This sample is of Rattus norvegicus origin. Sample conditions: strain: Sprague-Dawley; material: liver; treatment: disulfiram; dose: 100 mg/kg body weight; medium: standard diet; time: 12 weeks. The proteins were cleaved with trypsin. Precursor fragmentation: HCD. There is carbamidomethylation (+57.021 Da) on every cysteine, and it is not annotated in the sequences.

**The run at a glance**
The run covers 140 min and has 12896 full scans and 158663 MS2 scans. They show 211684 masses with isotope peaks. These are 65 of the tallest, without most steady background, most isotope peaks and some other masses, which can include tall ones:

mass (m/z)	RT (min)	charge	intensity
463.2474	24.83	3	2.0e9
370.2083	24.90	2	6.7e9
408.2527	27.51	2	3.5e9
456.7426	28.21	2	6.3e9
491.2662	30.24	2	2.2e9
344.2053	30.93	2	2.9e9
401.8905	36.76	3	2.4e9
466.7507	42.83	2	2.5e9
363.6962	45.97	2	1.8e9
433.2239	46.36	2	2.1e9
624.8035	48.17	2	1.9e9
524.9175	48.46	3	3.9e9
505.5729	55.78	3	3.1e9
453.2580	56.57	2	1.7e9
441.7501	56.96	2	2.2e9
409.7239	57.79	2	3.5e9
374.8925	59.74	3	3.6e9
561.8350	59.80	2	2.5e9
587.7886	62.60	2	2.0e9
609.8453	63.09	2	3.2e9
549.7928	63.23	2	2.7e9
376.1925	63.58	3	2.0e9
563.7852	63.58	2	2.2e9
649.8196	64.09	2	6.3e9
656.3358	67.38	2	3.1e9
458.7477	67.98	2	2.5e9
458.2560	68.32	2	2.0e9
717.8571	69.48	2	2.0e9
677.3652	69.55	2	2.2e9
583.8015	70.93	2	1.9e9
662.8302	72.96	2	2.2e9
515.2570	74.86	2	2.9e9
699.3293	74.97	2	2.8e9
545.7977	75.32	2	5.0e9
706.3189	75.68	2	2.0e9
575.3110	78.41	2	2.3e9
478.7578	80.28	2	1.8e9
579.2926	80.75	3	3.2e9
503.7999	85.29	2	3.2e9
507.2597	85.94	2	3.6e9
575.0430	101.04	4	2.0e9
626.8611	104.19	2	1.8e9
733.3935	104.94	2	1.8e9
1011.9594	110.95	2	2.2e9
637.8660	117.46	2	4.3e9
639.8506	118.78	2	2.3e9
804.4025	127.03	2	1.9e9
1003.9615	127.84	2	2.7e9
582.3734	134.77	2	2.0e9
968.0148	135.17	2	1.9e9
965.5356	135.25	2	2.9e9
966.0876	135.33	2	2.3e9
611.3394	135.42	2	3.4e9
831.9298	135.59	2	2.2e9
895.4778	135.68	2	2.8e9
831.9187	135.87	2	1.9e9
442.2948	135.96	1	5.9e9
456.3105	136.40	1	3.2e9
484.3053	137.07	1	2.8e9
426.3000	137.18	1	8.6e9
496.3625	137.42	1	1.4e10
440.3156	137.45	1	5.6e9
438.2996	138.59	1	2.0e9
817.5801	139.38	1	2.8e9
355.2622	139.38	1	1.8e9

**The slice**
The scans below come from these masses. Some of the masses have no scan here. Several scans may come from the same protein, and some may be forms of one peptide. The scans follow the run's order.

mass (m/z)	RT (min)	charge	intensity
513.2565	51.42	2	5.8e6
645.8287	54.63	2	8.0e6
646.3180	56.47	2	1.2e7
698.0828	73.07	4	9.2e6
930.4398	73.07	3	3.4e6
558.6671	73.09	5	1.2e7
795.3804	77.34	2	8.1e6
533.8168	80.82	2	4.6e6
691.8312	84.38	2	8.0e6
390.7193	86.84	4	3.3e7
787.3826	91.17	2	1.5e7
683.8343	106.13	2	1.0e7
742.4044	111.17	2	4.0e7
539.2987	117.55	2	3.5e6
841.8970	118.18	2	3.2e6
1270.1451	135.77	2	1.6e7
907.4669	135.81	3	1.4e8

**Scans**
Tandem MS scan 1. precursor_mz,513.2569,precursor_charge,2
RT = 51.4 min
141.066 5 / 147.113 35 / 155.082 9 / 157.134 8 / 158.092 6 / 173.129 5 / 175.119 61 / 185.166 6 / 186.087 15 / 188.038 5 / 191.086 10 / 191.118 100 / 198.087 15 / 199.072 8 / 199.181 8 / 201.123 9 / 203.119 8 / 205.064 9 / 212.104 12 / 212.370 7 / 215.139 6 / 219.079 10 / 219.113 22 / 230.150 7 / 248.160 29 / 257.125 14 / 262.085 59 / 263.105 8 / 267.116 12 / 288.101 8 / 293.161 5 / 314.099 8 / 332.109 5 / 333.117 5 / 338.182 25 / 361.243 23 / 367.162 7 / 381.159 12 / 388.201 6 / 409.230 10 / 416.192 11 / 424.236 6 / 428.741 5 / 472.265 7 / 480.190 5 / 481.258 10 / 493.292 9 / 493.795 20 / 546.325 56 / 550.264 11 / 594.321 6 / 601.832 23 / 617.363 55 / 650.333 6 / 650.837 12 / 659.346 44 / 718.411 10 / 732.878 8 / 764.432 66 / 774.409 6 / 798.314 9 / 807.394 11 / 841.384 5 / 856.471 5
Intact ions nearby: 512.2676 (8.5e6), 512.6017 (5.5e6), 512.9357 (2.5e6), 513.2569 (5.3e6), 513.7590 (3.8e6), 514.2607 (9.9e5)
Annotation:
m/z 764.432: y7
m/z 262.085: b3
m/z 546.325: y5
m/z 617.363: y6
m/z 147.113: y1
m/z 248.160: y2
m/z 361.243: y3
m/z 198.087: b3-CH4SO
m/z 257.125: int AGQ
m/z 416.192: b5-CH4SO
m/z 481.258: precursor-CH4SO(2+)
m/z 230.150: y2-H2O
m/z 480.190: b5
What it could be:
1. GGM[+15.9949]FAGQLTK (very strong)

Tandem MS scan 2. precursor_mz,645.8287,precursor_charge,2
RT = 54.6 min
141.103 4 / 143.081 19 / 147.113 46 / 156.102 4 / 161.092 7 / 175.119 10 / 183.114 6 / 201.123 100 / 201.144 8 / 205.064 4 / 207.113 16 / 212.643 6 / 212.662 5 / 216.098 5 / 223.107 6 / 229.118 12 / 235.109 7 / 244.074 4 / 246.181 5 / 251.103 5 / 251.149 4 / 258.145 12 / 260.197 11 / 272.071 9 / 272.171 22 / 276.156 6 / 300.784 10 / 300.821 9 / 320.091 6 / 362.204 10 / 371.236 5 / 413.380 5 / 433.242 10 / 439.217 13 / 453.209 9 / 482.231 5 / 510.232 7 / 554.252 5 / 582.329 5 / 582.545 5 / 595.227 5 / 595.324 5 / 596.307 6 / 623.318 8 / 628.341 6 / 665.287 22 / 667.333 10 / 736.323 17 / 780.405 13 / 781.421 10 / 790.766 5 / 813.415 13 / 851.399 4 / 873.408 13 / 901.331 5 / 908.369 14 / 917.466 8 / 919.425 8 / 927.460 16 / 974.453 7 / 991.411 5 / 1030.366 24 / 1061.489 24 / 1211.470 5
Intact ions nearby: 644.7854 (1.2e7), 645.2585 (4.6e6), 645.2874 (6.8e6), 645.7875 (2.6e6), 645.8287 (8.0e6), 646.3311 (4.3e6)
Annotation:
m/z 201.123: b2
m/z 272.171: y2
m/z 927.460: y8
m/z 813.415: y7
m/z 175.119: y1
m/z 183.114: b2-H2O
m/z 628.341: y5
m/z 371.236: y3
What it could be:
1. LSYNGQEQVPR (very strong)
Likely interfering peptide: DISTNYYASQK [z=2] - y1 147.113, b2 229.118, y3 362.204, y4 433.242, y7 873.408, y8 974.453, y9 1061.489

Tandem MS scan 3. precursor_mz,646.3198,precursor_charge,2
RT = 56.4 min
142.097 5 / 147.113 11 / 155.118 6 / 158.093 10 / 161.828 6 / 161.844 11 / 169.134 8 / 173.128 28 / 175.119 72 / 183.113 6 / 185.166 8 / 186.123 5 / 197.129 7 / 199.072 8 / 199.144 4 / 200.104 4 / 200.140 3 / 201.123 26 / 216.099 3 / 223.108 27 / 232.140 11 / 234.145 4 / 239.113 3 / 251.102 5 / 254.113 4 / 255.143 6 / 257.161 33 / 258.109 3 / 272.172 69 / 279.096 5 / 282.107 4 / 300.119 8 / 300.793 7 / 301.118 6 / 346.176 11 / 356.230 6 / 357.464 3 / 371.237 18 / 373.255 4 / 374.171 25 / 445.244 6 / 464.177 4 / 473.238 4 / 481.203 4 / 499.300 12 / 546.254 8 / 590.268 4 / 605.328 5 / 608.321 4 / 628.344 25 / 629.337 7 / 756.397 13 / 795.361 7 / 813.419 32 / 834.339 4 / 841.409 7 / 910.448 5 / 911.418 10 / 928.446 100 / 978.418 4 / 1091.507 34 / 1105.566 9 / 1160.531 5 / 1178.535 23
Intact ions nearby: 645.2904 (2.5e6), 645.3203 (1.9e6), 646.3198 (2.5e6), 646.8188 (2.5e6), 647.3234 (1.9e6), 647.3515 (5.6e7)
Compared with scan 2, the neutral mass is about 0.98 Da heavier. Shared peaks include that scan's b2, y1, y2, y3, y5 and y7. Shifted by that mass: scan 2's y8 to 928.446.
Annotation:
m/z 928.446: y8
m/z 175.119: y1
m/z 272.172: y2
m/z 1091.507: y9
m/z 813.419: y7
m/z 173.128: a2
m/z 223.108: int SY-CO
m/z 201.123: b2
m/z 628.344: y5
m/z 1178.535: y10
m/z 371.237: y3
m/z 756.397: y6
m/z 499.300: y4
m/z 346.176: b3-H2O
m/z 911.418: y8-NH3
m/z 158.093: y1-NH3
m/z 169.134: int VP-CO
m/z 546.254: y9(2+)
m/z 197.129: int VP
m/z 255.143: y2-NH3
m/z 183.113: b2-H2O
m/z 1160.531: y10-H2O
m/z 910.448: y8-H2O
m/z 251.102: int SY
m/z 279.096: int YN[+0.9840]
m/z 464.177: int YN[+0.9840]GQ
m/z 258.109: int QE
What it could be:
1. LSYN[+0.9840]GQEQVPR (very strong)

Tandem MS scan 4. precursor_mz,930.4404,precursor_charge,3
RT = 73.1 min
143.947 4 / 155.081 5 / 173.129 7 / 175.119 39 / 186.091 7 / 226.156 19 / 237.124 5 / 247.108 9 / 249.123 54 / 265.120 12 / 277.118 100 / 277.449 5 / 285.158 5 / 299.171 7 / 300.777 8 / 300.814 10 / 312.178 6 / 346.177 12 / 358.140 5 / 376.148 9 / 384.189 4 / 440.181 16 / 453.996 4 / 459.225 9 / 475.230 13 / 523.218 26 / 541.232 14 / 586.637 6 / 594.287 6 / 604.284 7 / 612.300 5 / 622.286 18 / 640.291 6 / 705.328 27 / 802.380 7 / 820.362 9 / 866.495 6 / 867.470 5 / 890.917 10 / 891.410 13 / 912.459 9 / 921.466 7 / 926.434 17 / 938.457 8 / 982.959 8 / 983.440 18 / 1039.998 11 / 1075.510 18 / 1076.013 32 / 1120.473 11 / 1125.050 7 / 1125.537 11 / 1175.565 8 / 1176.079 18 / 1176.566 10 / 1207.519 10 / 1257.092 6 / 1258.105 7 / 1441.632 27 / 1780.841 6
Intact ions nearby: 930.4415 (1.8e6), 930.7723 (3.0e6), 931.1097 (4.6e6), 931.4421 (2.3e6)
Annotation:
m/z 277.118: b2
m/z 249.123: a2
m/z 175.119: y1
m/z 1076.013: y19(2+) iso1
m/z 1441.632: y11
m/z 705.328: y5
m/z 523.218: b4-H2O
m/z 226.156: int PK
m/z 622.286: b5-H2O
m/z 983.440: y7
m/z 1075.510: y19(2+)
m/z 926.434: y16(2+)
m/z 440.181: b3
m/z 541.232: b4
m/z 265.120: int YT
m/z 1120.473: y8
m/z 1039.998: y18(2+)
m/z 890.917: y15(2+)
m/z 1207.519: y9
m/z 247.108: int YT-H2O
m/z 820.362: y6
m/z 982.959: y17(2+)
m/z 1175.565: y21(2+)
m/z 938.457: b8
m/z 604.284: y4
m/z 299.171: int ANL
m/z 1125.050: y20(2+)
m/z 1257.092: y22(2+)
m/z 640.291: b5
m/z 312.178: y2
m/z 1780.841: y15
m/z 237.124: int YT-CO
m/z 155.081: int GP
m/z 612.300: a5
m/z 285.158: int VAN
What it could be:
1. FEYTVANLAGGPKPHSHYDTEYHR (very strong)

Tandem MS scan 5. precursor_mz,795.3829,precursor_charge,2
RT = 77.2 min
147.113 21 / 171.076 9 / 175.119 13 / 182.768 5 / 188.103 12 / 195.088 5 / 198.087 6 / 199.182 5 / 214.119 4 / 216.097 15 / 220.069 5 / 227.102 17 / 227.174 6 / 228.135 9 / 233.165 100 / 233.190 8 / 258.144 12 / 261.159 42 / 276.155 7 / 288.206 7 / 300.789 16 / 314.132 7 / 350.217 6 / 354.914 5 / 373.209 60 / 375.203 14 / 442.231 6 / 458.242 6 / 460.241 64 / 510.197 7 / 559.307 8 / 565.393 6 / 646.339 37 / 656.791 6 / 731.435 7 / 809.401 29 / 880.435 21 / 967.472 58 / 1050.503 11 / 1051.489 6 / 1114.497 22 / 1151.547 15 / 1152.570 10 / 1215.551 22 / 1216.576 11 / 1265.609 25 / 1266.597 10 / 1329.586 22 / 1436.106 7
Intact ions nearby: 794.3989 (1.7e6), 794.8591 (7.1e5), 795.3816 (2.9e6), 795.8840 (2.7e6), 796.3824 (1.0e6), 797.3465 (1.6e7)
Annotation:
m/z 233.165: a2
m/z 460.241: y4
m/z 373.209: y3
m/z 967.472: y9
m/z 261.159: b2
m/z 646.339: y6
m/z 809.401: y7
m/z 1215.551: y11
m/z 1114.497: y10
m/z 1329.586: y12
m/z 880.435: y8
m/z 147.113: y1
m/z 227.102: int PE
m/z 216.097: int NT
m/z 375.203: b3
m/z 258.144: y2-H2O
m/z 188.103: int NT-CO
m/z 1050.503: y10-CH4SO
m/z 228.135: int LN
m/z 559.307: y5
m/z 276.155: y2
m/z 314.132: int SPE
m/z 442.231: y4-H2O
m/z 656.791: y12-NH3(2+)
m/z 458.242: b4-H2O
m/z 198.087: int NT-H2O
What it could be:
1. FLNTM[+15.9949]SAYSVSPEK (very strong)

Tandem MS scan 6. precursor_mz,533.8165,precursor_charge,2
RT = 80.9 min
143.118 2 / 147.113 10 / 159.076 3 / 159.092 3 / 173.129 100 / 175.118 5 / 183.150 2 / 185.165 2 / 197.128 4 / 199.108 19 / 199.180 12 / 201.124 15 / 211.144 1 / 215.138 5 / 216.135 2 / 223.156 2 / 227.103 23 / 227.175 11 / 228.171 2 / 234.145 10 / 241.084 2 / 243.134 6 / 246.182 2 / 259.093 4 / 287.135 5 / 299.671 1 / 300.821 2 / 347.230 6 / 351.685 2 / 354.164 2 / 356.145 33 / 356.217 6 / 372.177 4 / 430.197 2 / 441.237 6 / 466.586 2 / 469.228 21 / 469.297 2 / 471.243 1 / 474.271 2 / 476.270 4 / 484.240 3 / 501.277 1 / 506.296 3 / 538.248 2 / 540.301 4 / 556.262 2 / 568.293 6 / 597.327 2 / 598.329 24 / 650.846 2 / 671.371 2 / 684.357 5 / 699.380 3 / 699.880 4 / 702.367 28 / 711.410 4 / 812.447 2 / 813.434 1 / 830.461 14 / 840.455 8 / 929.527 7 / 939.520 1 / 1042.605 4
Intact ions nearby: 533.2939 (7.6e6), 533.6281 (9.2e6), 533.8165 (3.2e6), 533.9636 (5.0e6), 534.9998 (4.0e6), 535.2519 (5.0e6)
Annotation:
m/z 598.329: y5
m/z 199.180: a2
m/z 227.175: b2
m/z 840.455: y7
m/z 356.217: b3
m/z 175.118: y1
m/z 711.410: y6
m/z 469.297: b4
m/z 501.277: y4
m/z 299.671: y5(2+)
What it could be:
1. LLEIPPQTR (very strong)

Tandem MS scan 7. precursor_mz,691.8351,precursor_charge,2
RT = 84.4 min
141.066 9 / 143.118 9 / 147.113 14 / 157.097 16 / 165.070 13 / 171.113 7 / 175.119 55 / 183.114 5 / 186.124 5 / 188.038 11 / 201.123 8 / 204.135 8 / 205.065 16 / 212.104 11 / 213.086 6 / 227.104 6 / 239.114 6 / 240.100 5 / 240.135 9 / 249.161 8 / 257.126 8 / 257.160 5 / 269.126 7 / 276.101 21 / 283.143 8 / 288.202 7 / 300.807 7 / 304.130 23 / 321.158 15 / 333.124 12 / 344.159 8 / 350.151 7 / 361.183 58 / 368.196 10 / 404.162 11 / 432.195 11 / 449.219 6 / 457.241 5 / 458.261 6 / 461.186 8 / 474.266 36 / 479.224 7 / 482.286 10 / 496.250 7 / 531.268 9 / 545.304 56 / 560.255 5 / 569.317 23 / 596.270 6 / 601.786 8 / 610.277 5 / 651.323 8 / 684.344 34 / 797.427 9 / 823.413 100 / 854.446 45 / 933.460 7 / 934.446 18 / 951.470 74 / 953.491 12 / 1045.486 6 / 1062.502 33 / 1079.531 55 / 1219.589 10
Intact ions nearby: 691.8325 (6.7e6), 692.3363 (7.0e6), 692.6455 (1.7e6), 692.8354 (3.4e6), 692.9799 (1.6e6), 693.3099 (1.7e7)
Annotation:
m/z 823.413: y7
m/z 951.470: y8
m/z 361.183: y3
m/z 545.304: y5
m/z 1079.531: y9
m/z 175.119: y1
m/z 474.266: y4
m/z 1062.502: y9-NH3
m/z 304.130: b3
m/z 276.101: int M[+15.9949]Q
m/z 934.446: y8-NH3
m/z 157.097: b2
m/z 205.065: int GM[+15.9949]
m/z 333.124: int GM[+15.9949]Q
m/z 432.195: b4
m/z 404.162: int M[+15.9949]QQ
m/z 1219.589: y11-CH4SO
m/z 368.196: b4-CH4SO
m/z 143.118: int LG-CO
m/z 240.135: b3-CH4SO
m/z 531.268: y9-H2O(2+)
m/z 257.126: int QQ
m/z 344.159: y3-NH3
m/z 350.151: int MFA
m/z 496.250: b5-CH4SO
m/z 171.113: int LG
m/z 933.460: y8-H2O
m/z 560.255: b5
m/z 457.241: y4-NH3
What it could be:
1. VGM[+15.9949]QQMFALGER (very strong)

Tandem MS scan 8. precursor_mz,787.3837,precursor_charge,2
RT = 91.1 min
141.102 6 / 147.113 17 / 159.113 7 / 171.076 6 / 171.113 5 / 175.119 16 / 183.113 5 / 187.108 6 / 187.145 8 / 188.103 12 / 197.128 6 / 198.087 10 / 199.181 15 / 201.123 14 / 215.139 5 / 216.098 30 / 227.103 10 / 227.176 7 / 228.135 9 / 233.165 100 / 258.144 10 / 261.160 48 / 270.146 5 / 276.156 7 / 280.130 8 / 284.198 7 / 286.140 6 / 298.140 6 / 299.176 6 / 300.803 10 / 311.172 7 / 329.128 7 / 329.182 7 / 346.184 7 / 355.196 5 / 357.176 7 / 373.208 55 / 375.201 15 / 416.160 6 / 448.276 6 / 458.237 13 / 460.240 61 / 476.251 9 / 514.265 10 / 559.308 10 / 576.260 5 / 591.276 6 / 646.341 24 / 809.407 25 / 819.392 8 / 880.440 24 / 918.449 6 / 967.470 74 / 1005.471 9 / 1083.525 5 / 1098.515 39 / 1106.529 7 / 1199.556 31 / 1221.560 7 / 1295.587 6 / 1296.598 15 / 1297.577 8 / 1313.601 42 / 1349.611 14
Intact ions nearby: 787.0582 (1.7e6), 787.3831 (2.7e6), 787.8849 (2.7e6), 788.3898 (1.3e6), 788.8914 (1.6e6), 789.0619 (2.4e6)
Relative to scan 5, the neutral mass is about 16.00 Da lighter. Recurring here: scan 5's y2, y3, y4, y5, y6, y7, y8 and y9. Shifted by that mass: scan 5's y10 to 1098.515, y11 to 1199.556, y12 to 1313.601.
Annotation:
m/z 233.165: a2
m/z 967.470: y9
m/z 460.240: y4
m/z 373.208: y3
m/z 261.160: b2
m/z 1313.601: y12
m/z 1098.515: y10
m/z 1199.556: y11
m/z 216.098: int NT
m/z 809.407: y7
m/z 646.341: y6
m/z 880.440: y8
m/z 147.113: y1
m/z 375.201: b3
m/z 458.237: b4-H2O
m/z 188.103: int NT-CO
m/z 227.103: int PE
m/z 559.308: y5
m/z 258.144: y2-H2O
m/z 198.087: int NT-H2O
m/z 228.135: int LN
m/z 476.251: b4
m/z 159.113: int SV-CO
m/z 311.172: int LNT-H2O
m/z 329.182: int LNT
m/z 276.156: y2
m/z 591.276: y11-H2O(2+)
m/z 1295.587: y12-H2O
m/z 187.108: int SV
m/z 355.196: y3-H2O
What it could be:
1. FLNTMSAYSVSPEK (very strong)

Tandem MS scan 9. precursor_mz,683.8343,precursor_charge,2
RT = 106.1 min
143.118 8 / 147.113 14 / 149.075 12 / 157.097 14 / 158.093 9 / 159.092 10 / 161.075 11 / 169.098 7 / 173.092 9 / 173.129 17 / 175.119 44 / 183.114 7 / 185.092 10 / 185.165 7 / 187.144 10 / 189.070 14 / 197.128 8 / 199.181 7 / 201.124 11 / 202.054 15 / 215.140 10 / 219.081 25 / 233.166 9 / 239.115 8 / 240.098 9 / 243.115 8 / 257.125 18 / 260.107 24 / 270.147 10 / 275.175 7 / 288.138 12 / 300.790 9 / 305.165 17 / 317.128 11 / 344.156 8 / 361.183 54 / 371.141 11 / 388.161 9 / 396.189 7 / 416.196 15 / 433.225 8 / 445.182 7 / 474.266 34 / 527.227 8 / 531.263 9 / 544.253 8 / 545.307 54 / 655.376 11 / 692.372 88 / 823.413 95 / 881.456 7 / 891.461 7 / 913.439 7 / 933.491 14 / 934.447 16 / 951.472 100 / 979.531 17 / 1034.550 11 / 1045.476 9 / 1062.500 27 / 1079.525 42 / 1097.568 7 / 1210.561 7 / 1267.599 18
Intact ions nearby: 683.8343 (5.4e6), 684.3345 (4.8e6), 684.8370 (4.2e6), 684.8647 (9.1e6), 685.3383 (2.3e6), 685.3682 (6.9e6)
Against scan 7, the neutral mass is about 16.00 Da lighter. Shared peaks include that scan's b2, y1, y3, y4, y5, y7, y8 and y9. Moved by the same mass: that scan's b4 to 416.196, b5 to 544.253.
Annotation:
m/z 951.472: y8
m/z 823.413: y7
m/z 692.372: y6
m/z 545.307: y5
m/z 361.183: y3
m/z 175.119: y1
m/z 1079.525: y9
m/z 474.266: y4
m/z 1062.500: y9-NH3
m/z 260.107: int MQ
m/z 1267.599: y11
m/z 257.125: int QQ
m/z 934.447: y8-NH3
m/z 416.196: b4
m/z 157.097: b2
m/z 189.070: int GM
m/z 288.138: b3
m/z 161.075: int GM-CO
m/z 317.128: int GMQ
m/z 531.263: y9-H2O(2+)
m/z 158.093: y1-NH3
m/z 544.253: b5
m/z 344.156: y3-NH3
m/z 527.227: b5-NH3
m/z 1210.561: y10
What it could be:
1. VGMQQMFALGER (very strong)

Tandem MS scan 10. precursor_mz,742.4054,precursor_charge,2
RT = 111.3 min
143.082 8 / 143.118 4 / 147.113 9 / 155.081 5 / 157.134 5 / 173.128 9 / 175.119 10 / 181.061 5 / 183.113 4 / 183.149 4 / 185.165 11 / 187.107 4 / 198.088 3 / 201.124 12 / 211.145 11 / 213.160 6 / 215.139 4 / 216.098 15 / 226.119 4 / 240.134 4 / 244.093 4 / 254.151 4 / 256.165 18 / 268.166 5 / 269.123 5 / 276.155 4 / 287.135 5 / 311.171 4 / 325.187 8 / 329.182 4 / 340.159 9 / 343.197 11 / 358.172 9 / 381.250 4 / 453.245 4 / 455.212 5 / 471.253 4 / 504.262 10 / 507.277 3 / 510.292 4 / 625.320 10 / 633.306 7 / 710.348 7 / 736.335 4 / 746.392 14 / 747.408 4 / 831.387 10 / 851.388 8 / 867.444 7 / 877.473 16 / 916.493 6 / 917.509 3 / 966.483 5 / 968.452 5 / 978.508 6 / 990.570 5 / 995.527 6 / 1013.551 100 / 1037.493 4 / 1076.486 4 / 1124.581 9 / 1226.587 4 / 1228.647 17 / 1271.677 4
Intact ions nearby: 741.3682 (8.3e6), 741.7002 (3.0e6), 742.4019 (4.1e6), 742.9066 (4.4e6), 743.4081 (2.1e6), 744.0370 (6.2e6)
Annotation:
m/z 1013.551: y9
m/z 256.165: b3
m/z 1228.647: y11
m/z 216.098: int SQ
m/z 746.392: y6
m/z 201.124: int IS
m/z 343.197: b4
m/z 504.262: y4
m/z 625.320: b7
m/z 147.113: y1
m/z 1124.581: y10-NH3
m/z 173.128: int IS-CO
m/z 143.082: b2
m/z 325.187: b4-H2O
m/z 633.306: y5
m/z 916.493: y8
m/z 995.527: y9-H2O
m/z 155.081: int PG
m/z 268.166: int PGI
m/z 183.113: int IS-H2O
m/z 329.182: int ISQ
m/z 311.171: int ISQ-H2O
m/z 510.292: int PGILE
m/z 471.253: b5
m/z 453.245: b5-H2O
m/z 276.155: y2
m/z 226.119: int QP
m/z 381.250: int PGIL
m/z 507.277: y9(2+)
m/z 198.088: int SQ-H2O
What it could be:
1. AAISQPGILEDLEK (very strong)

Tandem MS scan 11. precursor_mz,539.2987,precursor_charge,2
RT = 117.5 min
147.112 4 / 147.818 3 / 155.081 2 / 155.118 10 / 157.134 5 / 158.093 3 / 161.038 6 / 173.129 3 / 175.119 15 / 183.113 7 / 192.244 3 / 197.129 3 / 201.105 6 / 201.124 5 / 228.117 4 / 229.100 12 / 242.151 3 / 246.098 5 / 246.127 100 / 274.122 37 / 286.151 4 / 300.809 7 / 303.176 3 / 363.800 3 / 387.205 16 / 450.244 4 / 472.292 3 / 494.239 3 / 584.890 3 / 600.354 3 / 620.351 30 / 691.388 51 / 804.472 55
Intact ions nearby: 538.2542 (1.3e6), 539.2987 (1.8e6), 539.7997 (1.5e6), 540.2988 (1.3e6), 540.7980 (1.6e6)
Annotation:
m/z 246.127: a2
m/z 804.472: y7
m/z 691.388: y6
m/z 274.122: b2
m/z 620.351: y5
m/z 387.205: b3
m/z 175.119: y1
m/z 286.151: y2-NH3
m/z 450.244: y3
m/z 158.093: y1-NH3
m/z 303.176: y2
m/z 242.151: int LAG
What it could be:
1. CLLAGLFQR (very strong)

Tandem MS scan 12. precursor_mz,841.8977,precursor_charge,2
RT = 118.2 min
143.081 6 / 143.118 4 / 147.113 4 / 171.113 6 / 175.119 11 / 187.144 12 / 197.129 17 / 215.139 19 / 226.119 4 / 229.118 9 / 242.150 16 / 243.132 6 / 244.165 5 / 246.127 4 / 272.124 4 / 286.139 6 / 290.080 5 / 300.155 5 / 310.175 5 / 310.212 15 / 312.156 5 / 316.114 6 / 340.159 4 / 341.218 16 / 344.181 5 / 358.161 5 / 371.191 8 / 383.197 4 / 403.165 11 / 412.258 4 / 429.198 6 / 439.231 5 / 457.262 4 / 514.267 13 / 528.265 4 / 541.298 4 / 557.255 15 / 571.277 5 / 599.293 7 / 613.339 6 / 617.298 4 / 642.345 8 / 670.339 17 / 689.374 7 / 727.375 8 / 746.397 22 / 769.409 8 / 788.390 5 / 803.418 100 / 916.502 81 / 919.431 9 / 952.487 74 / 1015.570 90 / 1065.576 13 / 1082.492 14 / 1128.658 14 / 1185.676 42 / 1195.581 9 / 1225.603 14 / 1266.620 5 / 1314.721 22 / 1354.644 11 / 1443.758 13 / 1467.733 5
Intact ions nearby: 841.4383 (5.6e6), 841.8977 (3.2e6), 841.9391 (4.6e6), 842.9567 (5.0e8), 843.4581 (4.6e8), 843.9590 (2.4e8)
Annotation:
m/z 1082.492: y8
m/z 175.119: y1
m/z 919.431: y7
m/z 1195.581: y9
m/z 171.113: b2
m/z 286.139: b3
m/z 788.390: y6
m/z 1266.620: y10
m/z 143.118: a2
What it could be:
1. AVDMALYMLQQEDR (strong)
Likely interfering peptide: ITLECLPQNVGFYK [z=2] - y1 147.113, b2 215.139, y2 310.175, y4 514.267, y5 613.339, b5 617.298, y6 727.375, y8 952.487, y9 1065.576, y10 1225.603, y11 1354.644, y12 1467.733

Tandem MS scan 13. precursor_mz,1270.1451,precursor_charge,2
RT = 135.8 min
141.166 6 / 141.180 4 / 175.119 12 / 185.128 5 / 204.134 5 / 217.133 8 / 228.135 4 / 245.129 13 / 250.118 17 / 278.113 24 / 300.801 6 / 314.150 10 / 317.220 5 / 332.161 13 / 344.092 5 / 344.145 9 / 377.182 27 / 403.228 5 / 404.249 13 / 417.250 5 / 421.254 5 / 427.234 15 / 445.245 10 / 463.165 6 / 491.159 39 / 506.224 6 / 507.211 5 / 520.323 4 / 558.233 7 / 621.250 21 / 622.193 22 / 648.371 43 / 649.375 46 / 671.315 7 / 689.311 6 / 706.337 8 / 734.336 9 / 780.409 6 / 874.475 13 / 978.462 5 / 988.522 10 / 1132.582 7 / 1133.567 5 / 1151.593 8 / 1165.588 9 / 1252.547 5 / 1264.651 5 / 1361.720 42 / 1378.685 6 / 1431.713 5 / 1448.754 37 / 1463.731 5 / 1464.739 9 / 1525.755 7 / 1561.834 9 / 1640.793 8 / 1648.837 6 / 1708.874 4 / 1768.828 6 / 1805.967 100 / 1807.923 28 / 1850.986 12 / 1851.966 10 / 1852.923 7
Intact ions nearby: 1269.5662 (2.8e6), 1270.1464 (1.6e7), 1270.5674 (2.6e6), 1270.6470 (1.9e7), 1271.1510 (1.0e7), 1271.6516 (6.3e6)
Annotation:
m/z 1805.967: y15
m/z 649.375: y5
m/z 1361.720: y11
m/z 1448.754: y12
m/z 377.182: b3
m/z 278.113: b2
m/z 621.250: b5
m/z 250.118: a2
m/z 245.129: int PF
m/z 874.475: y7
m/z 175.119: y1
m/z 445.245: int PFLS
m/z 988.522: y8
m/z 1561.834: y13
m/z 344.145: int VED
m/z 734.336: b6
m/z 706.337: a6
m/z 217.133: int PF-CO
m/z 1151.593: y9
m/z 506.224: b4
m/z 1133.567: y9-H2O
m/z 1431.713: y12-NH3
m/z 1264.651: y10
m/z 978.462: b8
m/z 421.254: y3
m/z 507.211: int YVED
m/z 520.323: y4
What it could be:
1. NYVEDIPFLSPIYNPQEVFVR (very strong)

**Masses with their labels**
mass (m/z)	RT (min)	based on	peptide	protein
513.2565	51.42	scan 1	GGM[+15.9949]FAGQLTK	Acp6
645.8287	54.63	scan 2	LSYNGQEQVPR	Acp6
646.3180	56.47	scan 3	LSYN[+0.9840]GQEQVPR	Acp6
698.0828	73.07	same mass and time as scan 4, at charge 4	FEYTVANLAGGPKPHSHYDTEYHR	Acp6
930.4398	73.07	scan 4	FEYTVANLAGGPKPHSHYDTEYHR	Acp6
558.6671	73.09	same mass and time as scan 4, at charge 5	FEYTVANLAGGPKPHSHYDTEYHR	Acp6
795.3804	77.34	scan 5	FLNTM[+15.9949]SAYSVSPEK	Acp6
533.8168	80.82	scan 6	LLEIPPQTR	Acp6
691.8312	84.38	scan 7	VGM[+15.9949]QQMFALGER	Acp6
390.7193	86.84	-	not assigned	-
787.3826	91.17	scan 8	FLNTMSAYSVSPEK	Acp6
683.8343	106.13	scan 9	VGMQQMFALGER	Acp6
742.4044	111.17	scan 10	AAISQPGILEDLEK	Acp6
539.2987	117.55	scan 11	CLLAGLFQR	Acp6
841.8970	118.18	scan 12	AVDMALYMLQQEDR	Acp6
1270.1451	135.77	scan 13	NYVEDIPFLSPIYNPQEVFVR	Acp6
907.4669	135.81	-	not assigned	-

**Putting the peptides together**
- Scans 1, 2, 3, 4, 5, 6, 7, 8, 9, 10, 11, 12 and 13: 10 peptides of Lysophosphatidic acid phosphatase type 6 (Acp6, F6Q1U6). These scans cover residues 68-100, 105-126, 130-150, 163-171, 208-221, 268-281, 363-373 and 385-398 of its 413 residues.